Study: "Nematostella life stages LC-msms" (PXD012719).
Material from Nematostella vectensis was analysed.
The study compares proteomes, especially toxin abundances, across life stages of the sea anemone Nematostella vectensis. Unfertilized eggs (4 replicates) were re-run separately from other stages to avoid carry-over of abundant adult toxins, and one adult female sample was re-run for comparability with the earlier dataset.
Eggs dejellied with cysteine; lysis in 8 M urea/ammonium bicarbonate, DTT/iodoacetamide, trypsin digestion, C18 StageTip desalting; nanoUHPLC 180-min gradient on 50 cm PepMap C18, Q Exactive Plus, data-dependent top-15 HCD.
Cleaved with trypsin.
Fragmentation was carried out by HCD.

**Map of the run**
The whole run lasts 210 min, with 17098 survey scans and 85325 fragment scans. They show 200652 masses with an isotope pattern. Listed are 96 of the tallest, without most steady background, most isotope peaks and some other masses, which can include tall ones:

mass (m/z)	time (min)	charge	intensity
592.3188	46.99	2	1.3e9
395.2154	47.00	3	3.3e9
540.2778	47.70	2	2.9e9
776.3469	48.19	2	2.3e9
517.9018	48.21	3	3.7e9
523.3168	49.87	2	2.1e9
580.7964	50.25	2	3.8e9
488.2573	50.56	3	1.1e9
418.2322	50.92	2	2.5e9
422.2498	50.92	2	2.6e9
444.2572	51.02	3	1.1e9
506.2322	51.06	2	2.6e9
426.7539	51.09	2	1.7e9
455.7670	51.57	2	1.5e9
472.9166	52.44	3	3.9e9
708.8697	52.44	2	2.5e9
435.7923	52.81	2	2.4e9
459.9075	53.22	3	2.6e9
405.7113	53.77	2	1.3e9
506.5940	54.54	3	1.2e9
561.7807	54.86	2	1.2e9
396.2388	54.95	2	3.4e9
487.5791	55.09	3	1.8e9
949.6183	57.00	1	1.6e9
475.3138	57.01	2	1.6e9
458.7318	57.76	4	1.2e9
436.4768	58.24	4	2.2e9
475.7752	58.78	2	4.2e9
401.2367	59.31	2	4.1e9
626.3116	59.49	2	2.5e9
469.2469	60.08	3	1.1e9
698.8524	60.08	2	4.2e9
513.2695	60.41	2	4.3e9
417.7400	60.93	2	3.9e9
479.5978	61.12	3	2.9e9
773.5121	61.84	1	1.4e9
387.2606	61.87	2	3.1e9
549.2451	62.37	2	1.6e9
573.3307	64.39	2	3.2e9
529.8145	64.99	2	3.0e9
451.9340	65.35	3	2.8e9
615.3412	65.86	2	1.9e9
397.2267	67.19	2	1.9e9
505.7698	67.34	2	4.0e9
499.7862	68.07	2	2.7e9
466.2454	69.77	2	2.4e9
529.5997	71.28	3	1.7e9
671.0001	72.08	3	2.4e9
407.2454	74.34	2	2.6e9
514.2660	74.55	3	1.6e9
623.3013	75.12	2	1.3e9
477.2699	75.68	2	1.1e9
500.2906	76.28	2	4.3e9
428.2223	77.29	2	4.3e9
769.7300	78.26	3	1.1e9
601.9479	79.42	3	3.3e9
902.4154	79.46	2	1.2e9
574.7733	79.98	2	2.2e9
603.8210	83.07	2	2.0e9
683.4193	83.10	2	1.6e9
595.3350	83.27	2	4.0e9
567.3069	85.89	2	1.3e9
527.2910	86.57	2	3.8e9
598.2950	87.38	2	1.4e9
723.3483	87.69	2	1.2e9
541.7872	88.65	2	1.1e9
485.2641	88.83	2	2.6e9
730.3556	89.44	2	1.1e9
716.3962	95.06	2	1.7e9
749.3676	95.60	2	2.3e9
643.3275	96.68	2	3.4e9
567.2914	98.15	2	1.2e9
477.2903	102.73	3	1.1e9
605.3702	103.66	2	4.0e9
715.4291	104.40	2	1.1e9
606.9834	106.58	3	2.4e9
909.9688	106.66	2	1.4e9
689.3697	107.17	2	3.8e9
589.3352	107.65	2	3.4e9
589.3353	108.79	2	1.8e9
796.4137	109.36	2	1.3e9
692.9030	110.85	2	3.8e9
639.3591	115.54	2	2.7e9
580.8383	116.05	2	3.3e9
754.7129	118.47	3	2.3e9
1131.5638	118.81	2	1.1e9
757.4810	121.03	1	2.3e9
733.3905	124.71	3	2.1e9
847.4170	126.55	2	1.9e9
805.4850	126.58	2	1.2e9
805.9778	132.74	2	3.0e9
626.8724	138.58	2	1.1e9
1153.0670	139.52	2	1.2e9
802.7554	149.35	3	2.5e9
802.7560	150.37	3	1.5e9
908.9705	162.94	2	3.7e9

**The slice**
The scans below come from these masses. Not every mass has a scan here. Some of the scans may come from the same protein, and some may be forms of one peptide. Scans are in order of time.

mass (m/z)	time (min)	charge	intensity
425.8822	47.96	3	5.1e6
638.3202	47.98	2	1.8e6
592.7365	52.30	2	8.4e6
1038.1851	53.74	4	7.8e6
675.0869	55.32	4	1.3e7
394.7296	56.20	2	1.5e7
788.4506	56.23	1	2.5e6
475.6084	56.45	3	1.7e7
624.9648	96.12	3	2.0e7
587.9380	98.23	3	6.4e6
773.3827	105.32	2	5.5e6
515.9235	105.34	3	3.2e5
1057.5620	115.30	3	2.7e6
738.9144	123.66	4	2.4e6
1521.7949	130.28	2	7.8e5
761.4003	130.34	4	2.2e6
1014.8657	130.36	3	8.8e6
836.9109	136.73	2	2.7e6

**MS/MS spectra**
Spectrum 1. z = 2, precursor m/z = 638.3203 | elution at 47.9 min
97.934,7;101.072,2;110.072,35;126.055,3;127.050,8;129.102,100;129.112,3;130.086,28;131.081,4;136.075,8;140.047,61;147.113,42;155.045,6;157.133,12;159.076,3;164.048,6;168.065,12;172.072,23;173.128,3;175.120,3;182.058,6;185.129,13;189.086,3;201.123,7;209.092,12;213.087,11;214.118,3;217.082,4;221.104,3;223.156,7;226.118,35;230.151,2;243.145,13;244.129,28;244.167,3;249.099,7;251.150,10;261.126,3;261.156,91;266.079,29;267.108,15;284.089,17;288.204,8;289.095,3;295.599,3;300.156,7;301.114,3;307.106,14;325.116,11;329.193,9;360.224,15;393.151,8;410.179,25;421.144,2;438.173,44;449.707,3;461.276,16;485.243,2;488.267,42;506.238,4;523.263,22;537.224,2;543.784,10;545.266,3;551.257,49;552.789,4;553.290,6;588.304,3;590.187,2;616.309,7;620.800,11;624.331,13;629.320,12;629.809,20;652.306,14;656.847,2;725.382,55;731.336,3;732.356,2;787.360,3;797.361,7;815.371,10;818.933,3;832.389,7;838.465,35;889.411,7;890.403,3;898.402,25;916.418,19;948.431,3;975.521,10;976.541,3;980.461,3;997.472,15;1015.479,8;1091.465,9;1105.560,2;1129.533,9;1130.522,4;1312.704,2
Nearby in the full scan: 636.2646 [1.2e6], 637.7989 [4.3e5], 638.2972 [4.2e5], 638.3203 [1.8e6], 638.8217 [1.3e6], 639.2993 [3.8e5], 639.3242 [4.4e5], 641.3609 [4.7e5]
Suggested sequence: GNEHITYTVNK (near certain)
Peak annotations: 110.072: immonium H | 129.102: y1-H2O | 130.086: y1-NH3 | 136.075: immonium Y | 147.113: y1 | 155.045: b2-NH3 | 172.072: b2 | 173.128: int(TV-CO) | 201.123: int(TV) | 214.118: int(VN) | 223.156: int(HI-CO) | 243.145: y2-H2O | 244.129: y2-NH3 | 249.099: int(EH-H2O) | 251.150: int(HI) | 261.156: y2 | 267.108: int(EH) | 284.089: b3-NH3 | 301.114: b3 | 360.224: y3 | 410.179: a4 | 421.144: b4-NH3 | 438.173: b4 | 449.707: b8-H2O++ | 461.276: y4 | 488.267: y8++ | 523.263: a5 | 543.784: y9-H2O++ | 551.257: b5 | 552.789: y9++ | 624.331: y5 | 629.320: prec-H2O++ | 629.809: prec-NH3++ | 652.306: b6 | 725.382: y6 | 797.361: b7-H2O | 815.371: b7 | 838.465: y7 | 898.402: b8-H2O | 916.418: b8 | 975.521: y8 | 997.472: b9-H2O | 1015.479: b9 | 1129.533: b10

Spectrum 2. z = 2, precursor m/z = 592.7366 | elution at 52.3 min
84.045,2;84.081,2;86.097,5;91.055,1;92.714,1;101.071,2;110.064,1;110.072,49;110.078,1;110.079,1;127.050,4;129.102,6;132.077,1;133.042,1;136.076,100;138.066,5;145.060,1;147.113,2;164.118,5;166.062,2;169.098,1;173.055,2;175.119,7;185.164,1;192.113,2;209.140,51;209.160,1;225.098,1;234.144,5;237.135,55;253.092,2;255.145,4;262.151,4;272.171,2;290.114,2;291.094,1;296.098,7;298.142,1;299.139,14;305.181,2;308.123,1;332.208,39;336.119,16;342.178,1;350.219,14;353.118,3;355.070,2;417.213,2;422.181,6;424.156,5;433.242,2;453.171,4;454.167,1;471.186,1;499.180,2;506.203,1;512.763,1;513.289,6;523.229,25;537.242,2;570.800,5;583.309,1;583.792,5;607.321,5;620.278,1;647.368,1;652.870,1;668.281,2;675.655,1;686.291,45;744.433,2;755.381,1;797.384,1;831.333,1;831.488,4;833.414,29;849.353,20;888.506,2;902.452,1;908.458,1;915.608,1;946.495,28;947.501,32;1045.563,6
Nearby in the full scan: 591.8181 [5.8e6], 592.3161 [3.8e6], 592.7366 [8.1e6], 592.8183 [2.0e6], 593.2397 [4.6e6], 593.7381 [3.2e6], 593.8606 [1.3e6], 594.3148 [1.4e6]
Suggested sequence: GDYYYTC[Carbamidomethyl]SR (likely)
Peak annotations: 133.042: immonium C(cam) | 136.076: immonium Y | 145.060: a2 | 173.055: b2 | 175.119: y1 | 262.151: y2 | 308.123: a3 | 336.119: b3 | 422.181: y3 | 471.186: a4 | 499.180: b4 | 506.203: y4-NH3 | 523.229: y4 | 668.281: y5-H2O | 686.291: y5 | 849.353: y6

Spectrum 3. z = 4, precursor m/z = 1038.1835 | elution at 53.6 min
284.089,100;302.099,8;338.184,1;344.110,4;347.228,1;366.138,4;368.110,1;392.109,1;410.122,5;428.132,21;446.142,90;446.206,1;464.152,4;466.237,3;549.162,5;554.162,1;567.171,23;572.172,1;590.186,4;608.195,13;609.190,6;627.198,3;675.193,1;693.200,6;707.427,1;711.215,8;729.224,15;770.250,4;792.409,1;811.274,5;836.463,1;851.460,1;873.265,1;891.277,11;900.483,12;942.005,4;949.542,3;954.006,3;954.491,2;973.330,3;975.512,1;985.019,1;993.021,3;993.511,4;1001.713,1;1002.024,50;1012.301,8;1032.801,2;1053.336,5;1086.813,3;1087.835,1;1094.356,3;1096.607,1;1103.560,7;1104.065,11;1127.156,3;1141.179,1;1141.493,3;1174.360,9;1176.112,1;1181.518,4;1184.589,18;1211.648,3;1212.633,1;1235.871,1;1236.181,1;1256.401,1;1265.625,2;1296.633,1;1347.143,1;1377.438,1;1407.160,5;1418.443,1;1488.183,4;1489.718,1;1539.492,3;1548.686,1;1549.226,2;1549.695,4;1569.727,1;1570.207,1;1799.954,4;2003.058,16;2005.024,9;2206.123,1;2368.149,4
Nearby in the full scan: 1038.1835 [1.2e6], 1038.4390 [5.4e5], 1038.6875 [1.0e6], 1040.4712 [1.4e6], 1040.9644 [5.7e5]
Suggested sequence: unknown

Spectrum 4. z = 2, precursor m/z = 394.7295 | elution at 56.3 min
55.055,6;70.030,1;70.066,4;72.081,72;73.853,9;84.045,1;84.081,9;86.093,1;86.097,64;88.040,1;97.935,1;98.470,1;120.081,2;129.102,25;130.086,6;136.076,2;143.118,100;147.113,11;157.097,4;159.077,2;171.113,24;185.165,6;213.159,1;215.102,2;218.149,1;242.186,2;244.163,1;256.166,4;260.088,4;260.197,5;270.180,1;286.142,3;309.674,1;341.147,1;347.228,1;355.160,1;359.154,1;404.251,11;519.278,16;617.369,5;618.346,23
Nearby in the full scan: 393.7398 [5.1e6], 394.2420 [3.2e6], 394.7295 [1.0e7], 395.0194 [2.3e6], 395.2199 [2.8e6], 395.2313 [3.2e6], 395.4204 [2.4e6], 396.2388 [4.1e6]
Suggested sequence: GLVDGSLK (near certain)
Peak annotations: 72.081: immonium V | 84.081: immonium K-NH3 | 86.097: immonium L/I | 88.040: immonium D | 129.102: y1-H2O | 130.086: y1-NH3 | 143.118: a2 | 147.113: y1 | 171.113: b2 | 185.165: int(LV-CO) | 213.159: int(LV) | 215.102: int(VD) | 242.186: a3 | 260.088: int(DGS) | 260.197: y2 | 270.180: b3 | 309.674: y6++ | 347.228: y3 | 359.154: int(VDGS) | 404.251: y4 | 519.278: y5 | 618.346: y6

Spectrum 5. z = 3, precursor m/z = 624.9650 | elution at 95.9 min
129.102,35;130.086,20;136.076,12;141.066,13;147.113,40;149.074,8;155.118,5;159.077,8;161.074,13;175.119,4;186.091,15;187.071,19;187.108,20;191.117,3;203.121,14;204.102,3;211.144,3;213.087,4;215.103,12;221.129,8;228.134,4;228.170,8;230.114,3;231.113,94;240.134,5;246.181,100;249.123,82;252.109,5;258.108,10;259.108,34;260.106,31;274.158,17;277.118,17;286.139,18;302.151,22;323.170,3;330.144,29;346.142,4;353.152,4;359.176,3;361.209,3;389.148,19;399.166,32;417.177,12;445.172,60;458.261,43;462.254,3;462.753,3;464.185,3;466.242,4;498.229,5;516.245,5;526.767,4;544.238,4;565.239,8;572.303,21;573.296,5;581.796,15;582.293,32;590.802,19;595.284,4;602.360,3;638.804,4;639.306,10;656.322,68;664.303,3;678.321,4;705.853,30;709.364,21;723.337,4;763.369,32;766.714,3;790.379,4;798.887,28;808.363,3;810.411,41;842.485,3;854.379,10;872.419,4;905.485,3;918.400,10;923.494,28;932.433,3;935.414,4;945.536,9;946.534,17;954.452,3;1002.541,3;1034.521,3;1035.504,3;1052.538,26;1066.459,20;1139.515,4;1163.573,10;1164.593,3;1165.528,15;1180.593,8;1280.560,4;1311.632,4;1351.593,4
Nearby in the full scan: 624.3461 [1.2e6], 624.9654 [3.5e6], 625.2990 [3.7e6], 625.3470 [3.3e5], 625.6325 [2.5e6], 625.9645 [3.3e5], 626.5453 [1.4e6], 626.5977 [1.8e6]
Suggested sequence: EFADVMQEITHNPDVK (near certain)
Peak annotations: 129.102: y1-H2O | 130.086: y1-NH3 | 147.113: y1 | 159.077: int(AD-CO) | 187.071: int(AD) | 187.108: int(DV-CO) | 213.087: int(PD) | 215.103: int(DV) | 228.170: y2-H2O | 230.114: int(QE-CO) | 246.181: y2 | 249.123: a2 | 252.109: int(HN) | 258.108: int(QE) | 259.108: b2-H2O | 260.106: int(MQ) | 277.118: b2 | 286.139: int(ADV) | 330.144: b3-H2O | 346.142: int(DVM) | 359.176: int(VMQ) | 361.209: y3 | 389.148: int(MQE) | 417.177: int(ADVM) | 445.172: b4-H2O | 458.261: y4 | 462.254: y8++ | 462.753: y8++ isotope | 464.185: int(HNPD) | 466.242: int(ITHN) | 526.767: y9++ | 544.238: b5-H2O | 572.303: y5 | 581.796: y10-H2O++ | 582.293: y10-NH3++ | 590.802: y10++ | 656.322: y11++ | 705.853: y12++ | 709.364: y6 | 763.369: y13++ | 790.379: y14-NH3++ | 798.887: y14++ | 810.411: y7 | 872.419: y15++ | 905.485: y8-H2O | 923.494: y8 | 1034.521: y9-H2O | 1035.504: y9-NH3 | 1052.538: y9 | 1163.573: y10-NH3 | 1180.593: y10 | 1311.632: y11

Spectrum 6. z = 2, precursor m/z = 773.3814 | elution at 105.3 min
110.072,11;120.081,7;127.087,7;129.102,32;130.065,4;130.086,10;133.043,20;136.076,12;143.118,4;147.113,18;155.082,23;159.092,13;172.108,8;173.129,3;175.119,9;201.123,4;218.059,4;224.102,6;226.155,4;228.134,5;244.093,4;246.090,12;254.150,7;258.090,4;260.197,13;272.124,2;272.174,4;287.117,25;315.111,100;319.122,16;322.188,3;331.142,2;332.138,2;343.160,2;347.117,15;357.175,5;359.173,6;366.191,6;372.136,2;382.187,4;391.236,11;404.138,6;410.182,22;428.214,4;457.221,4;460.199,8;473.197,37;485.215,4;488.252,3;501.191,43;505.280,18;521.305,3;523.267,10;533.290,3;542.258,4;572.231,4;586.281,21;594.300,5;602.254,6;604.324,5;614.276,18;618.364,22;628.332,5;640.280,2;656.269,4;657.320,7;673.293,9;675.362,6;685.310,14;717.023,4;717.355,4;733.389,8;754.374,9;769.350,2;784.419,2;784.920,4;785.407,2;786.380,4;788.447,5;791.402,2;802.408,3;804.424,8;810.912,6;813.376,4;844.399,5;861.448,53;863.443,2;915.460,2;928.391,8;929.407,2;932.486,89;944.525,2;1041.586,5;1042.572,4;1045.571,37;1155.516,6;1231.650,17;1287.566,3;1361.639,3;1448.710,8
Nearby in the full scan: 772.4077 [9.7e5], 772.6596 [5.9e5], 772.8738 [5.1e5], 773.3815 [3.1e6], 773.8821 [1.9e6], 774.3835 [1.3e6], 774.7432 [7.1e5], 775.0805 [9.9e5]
Suggested sequence: PGC[Carbamidomethyl]WIAGADINMLK (near certain)
Peak annotations: 127.087: a2 | 129.102: y1-H2O | 130.086: y1-NH3 | 133.043: immonium C(cam) | 147.113: y1 | 155.082: b2 | 159.092: immonium W | 218.059: int(GC[Carbamidomethyl]) | 228.134: int(IN) | 244.093: int(GAD) | 246.090: int(NM) | 260.197: y2 | 287.117: a3 | 315.111: b3 | 319.122: int(C[Carbamidomethyl]W-CO) | 343.160: int(DIN) | 347.117: int(C[Carbamidomethyl]W) | 357.175: int(GADI) | 359.173: int(INM) | 391.236: y3 | 404.138: int(GC[Carbamidomethyl]W) | 460.199: int(C[Carbamidomethyl]WI) | 473.197: a4 | 488.252: y4-NH3 | 501.191: b4 | 505.280: y4 | 586.281: a5 | 614.276: b5 | 618.364: y5 | 657.320: a6 | 685.310: b6 | 733.389: y6 | 804.424: y7 | 813.376: b8 | 861.448: y8 | 915.460: y9-NH3 | 928.391: b9 | 932.486: y9 | 1045.571: y10 | 1155.516: b11 | 1231.650: y11 | 1448.710: y13

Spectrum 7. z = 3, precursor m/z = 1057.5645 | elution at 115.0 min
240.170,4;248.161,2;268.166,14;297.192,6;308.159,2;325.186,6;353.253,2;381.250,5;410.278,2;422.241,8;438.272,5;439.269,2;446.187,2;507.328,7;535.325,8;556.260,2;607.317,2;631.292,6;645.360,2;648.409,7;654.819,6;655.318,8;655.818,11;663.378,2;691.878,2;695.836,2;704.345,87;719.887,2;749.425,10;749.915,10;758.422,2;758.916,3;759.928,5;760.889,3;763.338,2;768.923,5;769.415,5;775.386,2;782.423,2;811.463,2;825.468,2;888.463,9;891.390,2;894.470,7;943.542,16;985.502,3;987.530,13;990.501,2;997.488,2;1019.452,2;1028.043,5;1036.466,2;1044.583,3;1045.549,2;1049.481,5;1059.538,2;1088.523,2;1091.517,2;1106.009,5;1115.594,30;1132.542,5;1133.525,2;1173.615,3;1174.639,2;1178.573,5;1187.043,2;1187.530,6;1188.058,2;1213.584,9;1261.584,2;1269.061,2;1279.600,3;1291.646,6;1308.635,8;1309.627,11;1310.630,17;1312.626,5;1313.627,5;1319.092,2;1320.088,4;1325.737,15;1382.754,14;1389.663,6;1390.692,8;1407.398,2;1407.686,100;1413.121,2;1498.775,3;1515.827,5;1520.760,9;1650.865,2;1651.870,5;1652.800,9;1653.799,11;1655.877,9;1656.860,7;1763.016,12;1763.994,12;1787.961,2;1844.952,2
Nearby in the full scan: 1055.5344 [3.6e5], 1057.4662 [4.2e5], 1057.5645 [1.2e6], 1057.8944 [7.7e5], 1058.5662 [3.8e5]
Suggested sequence: KMGLVDMLVQPLGPGLLPPSENTHQQLEK with an M+1 precursor (near certain)
Peak annotations: 268.166: int(PLG) | 325.186: int(VQP) | 381.250: int(PGLL) | 422.241: int(PLGPG) | 438.272: int(LVQP) | 535.325: int(PLGPGL) | 645.360: y5 | 655.818: y11++ | 663.378: b12++ | 691.878: b13++ | 695.836: y12-NH3++ | 704.345: y12++ | 760.889: y13++ | 768.923: b15++ | 775.386: b7 | 782.423: y6 | 825.468: b16++ | 888.463: b8 | 894.470: y16++ | 987.530: b9 | 997.488: y8 | 1028.043: y19++ | 1115.594: b10 | 1213.584: y10 | 1310.630: y11 | 1325.737: b12 | 1382.754: b13 | 1389.663: y12-H2O | 1407.686: y12 | 1520.760: y13 | 1763.016: b17 | 1787.961: y16 | 1844.952: y17

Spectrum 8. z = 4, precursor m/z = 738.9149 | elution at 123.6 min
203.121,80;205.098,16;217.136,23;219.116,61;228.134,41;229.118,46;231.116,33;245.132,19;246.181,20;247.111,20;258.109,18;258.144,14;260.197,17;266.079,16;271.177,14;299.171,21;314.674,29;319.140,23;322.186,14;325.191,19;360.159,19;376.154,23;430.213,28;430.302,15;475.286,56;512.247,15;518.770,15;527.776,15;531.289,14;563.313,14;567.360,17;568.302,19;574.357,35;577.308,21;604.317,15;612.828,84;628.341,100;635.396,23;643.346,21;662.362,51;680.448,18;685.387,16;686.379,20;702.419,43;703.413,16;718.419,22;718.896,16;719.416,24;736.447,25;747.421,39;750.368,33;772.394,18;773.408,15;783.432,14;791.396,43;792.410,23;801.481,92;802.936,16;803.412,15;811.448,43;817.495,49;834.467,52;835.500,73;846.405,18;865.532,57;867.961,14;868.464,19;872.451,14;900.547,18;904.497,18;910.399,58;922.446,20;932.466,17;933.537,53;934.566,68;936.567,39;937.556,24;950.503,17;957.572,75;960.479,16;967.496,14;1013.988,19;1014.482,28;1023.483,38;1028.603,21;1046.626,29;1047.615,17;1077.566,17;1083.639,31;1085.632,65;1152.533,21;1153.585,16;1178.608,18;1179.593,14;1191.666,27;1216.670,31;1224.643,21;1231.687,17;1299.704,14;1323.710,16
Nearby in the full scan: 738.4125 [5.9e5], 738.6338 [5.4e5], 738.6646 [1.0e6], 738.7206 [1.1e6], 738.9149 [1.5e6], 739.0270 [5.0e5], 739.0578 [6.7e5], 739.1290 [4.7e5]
Suggested sequence: FGNPARPINSVAVLGAGLMGAGVVQVSLQK with an M+2 precursor (near certain)
Peak annotations: 205.098: b2 | 228.134: int(AGV) | 258.144: y2-NH3 | 299.171: int(LGAG) | 319.140: b3 | 475.286: y4 | 518.770: b10-H2O++ | 527.776: b10++ | 568.302: b11-H2O++ | 574.357: y5 | 577.308: b11++ | 604.317: b12-NH3++ | 612.828: b12++ | 662.362: b13++ | 685.387: y6-NH3 | 702.419: y6 | 718.896: b14++ | 747.421: b15++ | 801.481: y7 | 802.936: b17-NH3++ | 811.448: b17++ | 900.547: y8 | 957.572: y9 | 967.496: b9 | 1028.603: y10 | 1085.632: y11 | 1216.670: y12 | 1224.643: b12 | 1323.710: b13

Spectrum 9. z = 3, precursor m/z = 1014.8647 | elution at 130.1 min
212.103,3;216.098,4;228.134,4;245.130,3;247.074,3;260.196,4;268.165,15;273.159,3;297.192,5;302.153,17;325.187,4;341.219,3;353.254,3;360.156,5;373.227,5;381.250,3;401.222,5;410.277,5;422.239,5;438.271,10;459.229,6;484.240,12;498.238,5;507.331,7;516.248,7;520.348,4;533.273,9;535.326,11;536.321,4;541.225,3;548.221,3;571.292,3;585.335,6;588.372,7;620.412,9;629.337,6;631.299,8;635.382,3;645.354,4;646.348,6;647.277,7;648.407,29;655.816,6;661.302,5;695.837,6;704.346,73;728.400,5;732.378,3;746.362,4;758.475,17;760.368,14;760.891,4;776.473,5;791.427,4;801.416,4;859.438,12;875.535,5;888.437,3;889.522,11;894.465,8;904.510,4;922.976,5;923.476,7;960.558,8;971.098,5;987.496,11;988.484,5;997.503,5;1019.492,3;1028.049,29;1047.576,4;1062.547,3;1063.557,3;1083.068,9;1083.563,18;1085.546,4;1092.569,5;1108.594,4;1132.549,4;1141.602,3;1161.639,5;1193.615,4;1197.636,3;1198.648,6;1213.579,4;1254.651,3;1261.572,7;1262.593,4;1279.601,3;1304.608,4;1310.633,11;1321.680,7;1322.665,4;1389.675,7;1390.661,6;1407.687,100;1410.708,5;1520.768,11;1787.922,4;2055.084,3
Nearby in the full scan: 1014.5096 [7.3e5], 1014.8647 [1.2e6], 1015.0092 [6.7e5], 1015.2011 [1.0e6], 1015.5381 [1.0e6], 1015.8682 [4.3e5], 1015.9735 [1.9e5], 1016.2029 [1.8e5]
Suggested sequence: MGLVDMLVQPLGPGLLPPSENTHQQLEK with an M+1 precursor (likely); alternatively MGLVDMLVQ[Deamidated]PLGPGLLPPSENTHQQLEK (long shot)
Peak annotations, taking the likeliest candidate: 212.103: int(GPG) | 216.098: int(NT) | 228.134: int(VQ) | 245.130: int(ML) | 247.074: int(DM) | 268.165: int(PLG) | 302.153: b3 | 325.187: int(VQP) | 341.219: int(LVQ) | 360.156: int(DML) | 373.227: a4 | 381.250: int(PGLL) | 401.222: b4 | 422.239: int(PLGPG) | 438.271: int(LVQP) | 459.229: int(LVDM) | 498.238: b5-H2O | 516.248: b5 | 535.326: int(PLGPGL) | 645.354: y5 | 655.816: y11++ | 695.837: y12-NH3++ | 704.346: y12++ | 732.378: a7 | 760.368: b7 | 760.891: y13++ | 859.438: b8 | 894.465: y16++ | 922.976: y17++ | 923.476: y17++ isotope | 987.496: b9 | 997.503: y8 | 1028.049: y19++ | 1083.068: y20-H2O++ | 1083.563: y20-NH3++ | 1141.602: y21++ | 1197.636: b11 | 1198.648: b11 isotope | 1213.579: y10 | 1254.651: b12 | 1310.633: y11 | 1389.675: y12-H2O | 1390.661: y12-NH3 | 1407.687: y12 | 1520.768: y13 | 1787.922: y16 | 2055.084: y19

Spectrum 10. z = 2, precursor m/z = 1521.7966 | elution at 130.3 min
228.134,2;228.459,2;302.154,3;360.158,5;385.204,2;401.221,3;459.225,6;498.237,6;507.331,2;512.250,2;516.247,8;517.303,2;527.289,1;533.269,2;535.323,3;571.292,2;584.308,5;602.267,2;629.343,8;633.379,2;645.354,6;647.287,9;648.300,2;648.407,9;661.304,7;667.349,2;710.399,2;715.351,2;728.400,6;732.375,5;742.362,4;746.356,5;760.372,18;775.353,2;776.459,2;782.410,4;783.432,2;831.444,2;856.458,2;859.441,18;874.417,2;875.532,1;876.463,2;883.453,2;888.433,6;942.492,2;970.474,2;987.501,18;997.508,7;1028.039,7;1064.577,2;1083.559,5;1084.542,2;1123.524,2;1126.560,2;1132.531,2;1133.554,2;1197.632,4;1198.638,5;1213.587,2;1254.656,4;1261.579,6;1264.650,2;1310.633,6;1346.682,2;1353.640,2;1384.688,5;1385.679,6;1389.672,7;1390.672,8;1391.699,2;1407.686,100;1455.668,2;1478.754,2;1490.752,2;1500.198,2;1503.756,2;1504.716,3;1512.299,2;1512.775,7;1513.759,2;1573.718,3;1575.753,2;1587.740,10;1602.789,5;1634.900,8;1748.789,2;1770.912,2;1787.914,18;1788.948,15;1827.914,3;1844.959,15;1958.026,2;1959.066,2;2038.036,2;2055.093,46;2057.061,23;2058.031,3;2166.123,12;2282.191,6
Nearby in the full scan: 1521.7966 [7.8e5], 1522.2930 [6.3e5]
Suggested sequence: MGLVDMLVQPLGPGLLPPSENTHQQLEK with an M+1 precursor (near certain)
Peak annotations: 228.134: int(VQ) | 302.154: b3 | 360.158: int(DML) | 385.204: int(GLVD) | 401.221: b4 | 459.225: int(LVDM) | 498.237: b5-H2O | 516.247: b5 | 517.303: y4 | 535.323: int(PLGPGL) | 645.354: y5 | 647.287: b6 | 732.375: a7 | 742.362: b7-H2O | 760.372: b7 | 782.410: y6 | 831.444: a8 | 859.441: b8 | 883.453: y7 | 970.474: b9-NH3 | 987.501: b9 | 997.508: y8 | 1028.039: y19++ | 1083.559: y20-NH3++ | 1084.542: b10 | 1126.560: y9 | 1197.632: b11 | 1198.638: b11 isotope | 1213.587: y10 | 1254.656: b12 | 1310.633: y11 | 1389.672: y12-H2O | 1390.672: y12-NH3 | 1391.699: b14-NH3 | 1407.686: y12 | 1503.756: y13-NH3 | 1512.299: prec-H2O++ | 1512.775: prec-NH3++ | 1634.900: b16 | 1770.912: y16-NH3 | 1787.914: y16 | 1827.914: y17-NH3 | 1844.959: y17 | 1958.026: y18 | 2038.036: y19-NH3 | 2055.093: y19 | 2166.123: y20-NH3 | 2282.191: y21

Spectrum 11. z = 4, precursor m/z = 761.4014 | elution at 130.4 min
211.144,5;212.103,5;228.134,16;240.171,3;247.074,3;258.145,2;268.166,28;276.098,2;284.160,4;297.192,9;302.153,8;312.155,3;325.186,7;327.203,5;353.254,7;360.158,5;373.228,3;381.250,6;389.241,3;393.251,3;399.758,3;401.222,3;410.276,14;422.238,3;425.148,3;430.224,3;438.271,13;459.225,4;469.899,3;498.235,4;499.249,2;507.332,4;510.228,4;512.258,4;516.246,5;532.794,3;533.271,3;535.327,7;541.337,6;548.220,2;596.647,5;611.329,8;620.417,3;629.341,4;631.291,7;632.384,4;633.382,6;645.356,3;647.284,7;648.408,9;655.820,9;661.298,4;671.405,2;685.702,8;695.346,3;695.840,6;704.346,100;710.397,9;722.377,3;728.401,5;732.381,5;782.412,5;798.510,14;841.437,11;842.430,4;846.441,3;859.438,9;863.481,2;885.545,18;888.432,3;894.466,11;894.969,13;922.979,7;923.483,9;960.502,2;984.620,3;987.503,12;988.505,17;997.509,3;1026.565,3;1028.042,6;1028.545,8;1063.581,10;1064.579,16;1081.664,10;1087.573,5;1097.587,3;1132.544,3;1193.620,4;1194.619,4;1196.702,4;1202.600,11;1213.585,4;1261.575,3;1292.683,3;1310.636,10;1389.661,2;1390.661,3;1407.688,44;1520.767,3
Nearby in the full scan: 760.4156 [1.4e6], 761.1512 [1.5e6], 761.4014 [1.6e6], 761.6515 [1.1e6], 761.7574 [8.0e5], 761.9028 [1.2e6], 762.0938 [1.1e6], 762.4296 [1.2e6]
Suggested sequence: MGLVDMLVQPLGPGLLPPSENTHQQLEK with an M+1 precursor (near certain)
Peak annotations: 211.144: int(PL) | 212.103: int(GPG) | 228.134: int(VQ) | 247.074: int(DM) | 258.145: y2-H2O | 268.166: int(PLG) | 302.153: b3 | 325.186: int(VQP) | 360.158: int(DML) | 373.228: a4 | 381.250: int(PGLL) | 389.241: y3 | 401.222: b4 | 422.238: int(PLGPG) | 438.271: int(LVQP) | 459.225: int(LVDM) | 469.899: y12+++ | 498.235: b5-H2O | 499.249: y8++ | 516.246: b5 | 535.327: int(PLGPGL) | 596.647: y16+++ | 645.356: y5 | 647.284: b6 | 655.820: y11++ | 685.702: y19+++ | 695.346: y12-H2O++ | 695.840: y12-NH3++ | 704.346: y12++ | 782.412: y6 | 841.437: b8-H2O | 859.438: b8 | 894.466: y16++ | 894.969: y16++ isotope | 922.979: y17++ | 923.483: y17++ isotope | 987.503: b9 | 988.505: b9 isotope | 997.509: y8 | 1028.042: y19++ | 1028.545: y19++ isotope | 1213.585: y10 | 1310.636: y11 | 1389.661: y12-H2O | 1390.661: y12-NH3 | 1407.688: y12 | 1520.767: y13

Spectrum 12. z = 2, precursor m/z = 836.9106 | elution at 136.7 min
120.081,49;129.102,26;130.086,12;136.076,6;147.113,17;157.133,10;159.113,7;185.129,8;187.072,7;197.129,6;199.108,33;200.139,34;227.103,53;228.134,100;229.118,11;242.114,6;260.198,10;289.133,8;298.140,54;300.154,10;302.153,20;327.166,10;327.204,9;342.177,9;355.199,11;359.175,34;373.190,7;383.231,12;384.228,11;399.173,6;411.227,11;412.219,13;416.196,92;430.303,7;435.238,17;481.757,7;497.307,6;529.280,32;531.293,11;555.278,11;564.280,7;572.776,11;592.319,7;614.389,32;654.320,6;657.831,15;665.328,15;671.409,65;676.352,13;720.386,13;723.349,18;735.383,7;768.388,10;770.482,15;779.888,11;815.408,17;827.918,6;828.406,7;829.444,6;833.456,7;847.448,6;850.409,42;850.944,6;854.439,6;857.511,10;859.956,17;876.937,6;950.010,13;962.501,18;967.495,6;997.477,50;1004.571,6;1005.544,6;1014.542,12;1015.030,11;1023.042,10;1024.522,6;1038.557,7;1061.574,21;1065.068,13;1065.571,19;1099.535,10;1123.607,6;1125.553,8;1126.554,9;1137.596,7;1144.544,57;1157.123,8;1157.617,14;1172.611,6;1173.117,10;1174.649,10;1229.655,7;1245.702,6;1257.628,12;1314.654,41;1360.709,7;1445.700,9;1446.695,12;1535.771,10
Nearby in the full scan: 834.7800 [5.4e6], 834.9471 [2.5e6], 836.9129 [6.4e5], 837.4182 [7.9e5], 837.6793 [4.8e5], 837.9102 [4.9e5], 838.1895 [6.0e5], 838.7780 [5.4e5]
Suggested sequence: [Carbamyl]-ALMGLFFGQTEC[Carbamidomethyl]KK (very likely)
Peak annotations: 120.081: immonium F | 129.102: y1-H2O | 130.086: y1-NH3 | 147.113: y1 | 200.139: a2 | 228.134: b2 | 289.133: int(C[Carbamidomethyl]K) | 302.153: int(LMG) | 359.175: b3 | 416.196: b4 | 435.238: y3 | 529.280: b5 | 564.280: y4 | 572.776: y9++ | 657.831: y11++ | 665.328: y5 | 676.352: b6 | 723.349: y12++ | 779.888: y13++ | 828.406: prec-NH3++ | 850.409: y7 | 997.477: y8 | 1144.544: y9 | 1257.628: y10 | 1314.654: y11 | 1445.700: y12 | 1446.695: y12 isotope

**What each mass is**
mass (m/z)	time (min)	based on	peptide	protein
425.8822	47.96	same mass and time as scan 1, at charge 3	GNEHITYTVNK	enoyl-CoA hydratase (A7SF39)
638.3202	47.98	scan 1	GNEHITYTVNK	enoyl-CoA hydratase (A7SF39)
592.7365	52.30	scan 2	GDYYYTC[Carbamidomethyl]SR (uncertain)	-
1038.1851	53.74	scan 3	unknown	-
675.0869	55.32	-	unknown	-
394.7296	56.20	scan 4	GLVDGSLK	enoyl-CoA hydratase (A7SF39)
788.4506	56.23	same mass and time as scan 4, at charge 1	GLVDGSLK	enoyl-CoA hydratase (A7SF39)
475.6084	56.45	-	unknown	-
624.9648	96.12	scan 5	EFADVMQEITHNPDVK	enoyl-CoA hydratase (A7SF39)
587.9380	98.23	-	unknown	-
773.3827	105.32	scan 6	PGC[Carbamidomethyl]WIAGADINMLK	enoyl-CoA hydratase (A7SF39)
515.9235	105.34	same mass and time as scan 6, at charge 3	PGC[Carbamidomethyl]WIAGADINMLK	enoyl-CoA hydratase (A7SF39)
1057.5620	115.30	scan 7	KMGLVDMLVQPLGPGLLPPSENTHQQLEK with an M+1 precursor	enoyl-CoA hydratase (A7SF39)
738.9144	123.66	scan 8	FGNPARPINSVAVLGAGLMGAGVVQVSLQK with an M+2 precursor	enoyl-CoA hydratase (A7SF39)
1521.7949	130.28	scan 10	MGLVDMLVQPLGPGLLPPSENTHQQLEK with an M+1 precursor	enoyl-CoA hydratase (A7SF39)
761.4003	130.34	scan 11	MGLVDMLVQPLGPGLLPPSENTHQQLEK with an M+1 precursor	enoyl-CoA hydratase (A7SF39)
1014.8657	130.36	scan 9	MGLVDMLVQPLGPGLLPPSENTHQQLEK with an M+1 precursor (uncertain)	enoyl-CoA hydratase (A7SF39)
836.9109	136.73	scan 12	[Carbamyl]-ALMGLFFGQTEC[Carbamidomethyl]KK	enoyl-CoA hydratase (A7SF39)

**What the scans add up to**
- Scans 1, 4, 5, 6, 7, 8, 9, 10, 11 and 12: 8 peptides of enoyl-CoA hydratase (NEMVEDRAFT_v1g189124, A7SF39). These scans cover residues 44-54, 79-94, 103-116, 222-250, 258-265, 349-362 and 365-394 of its 455 residues.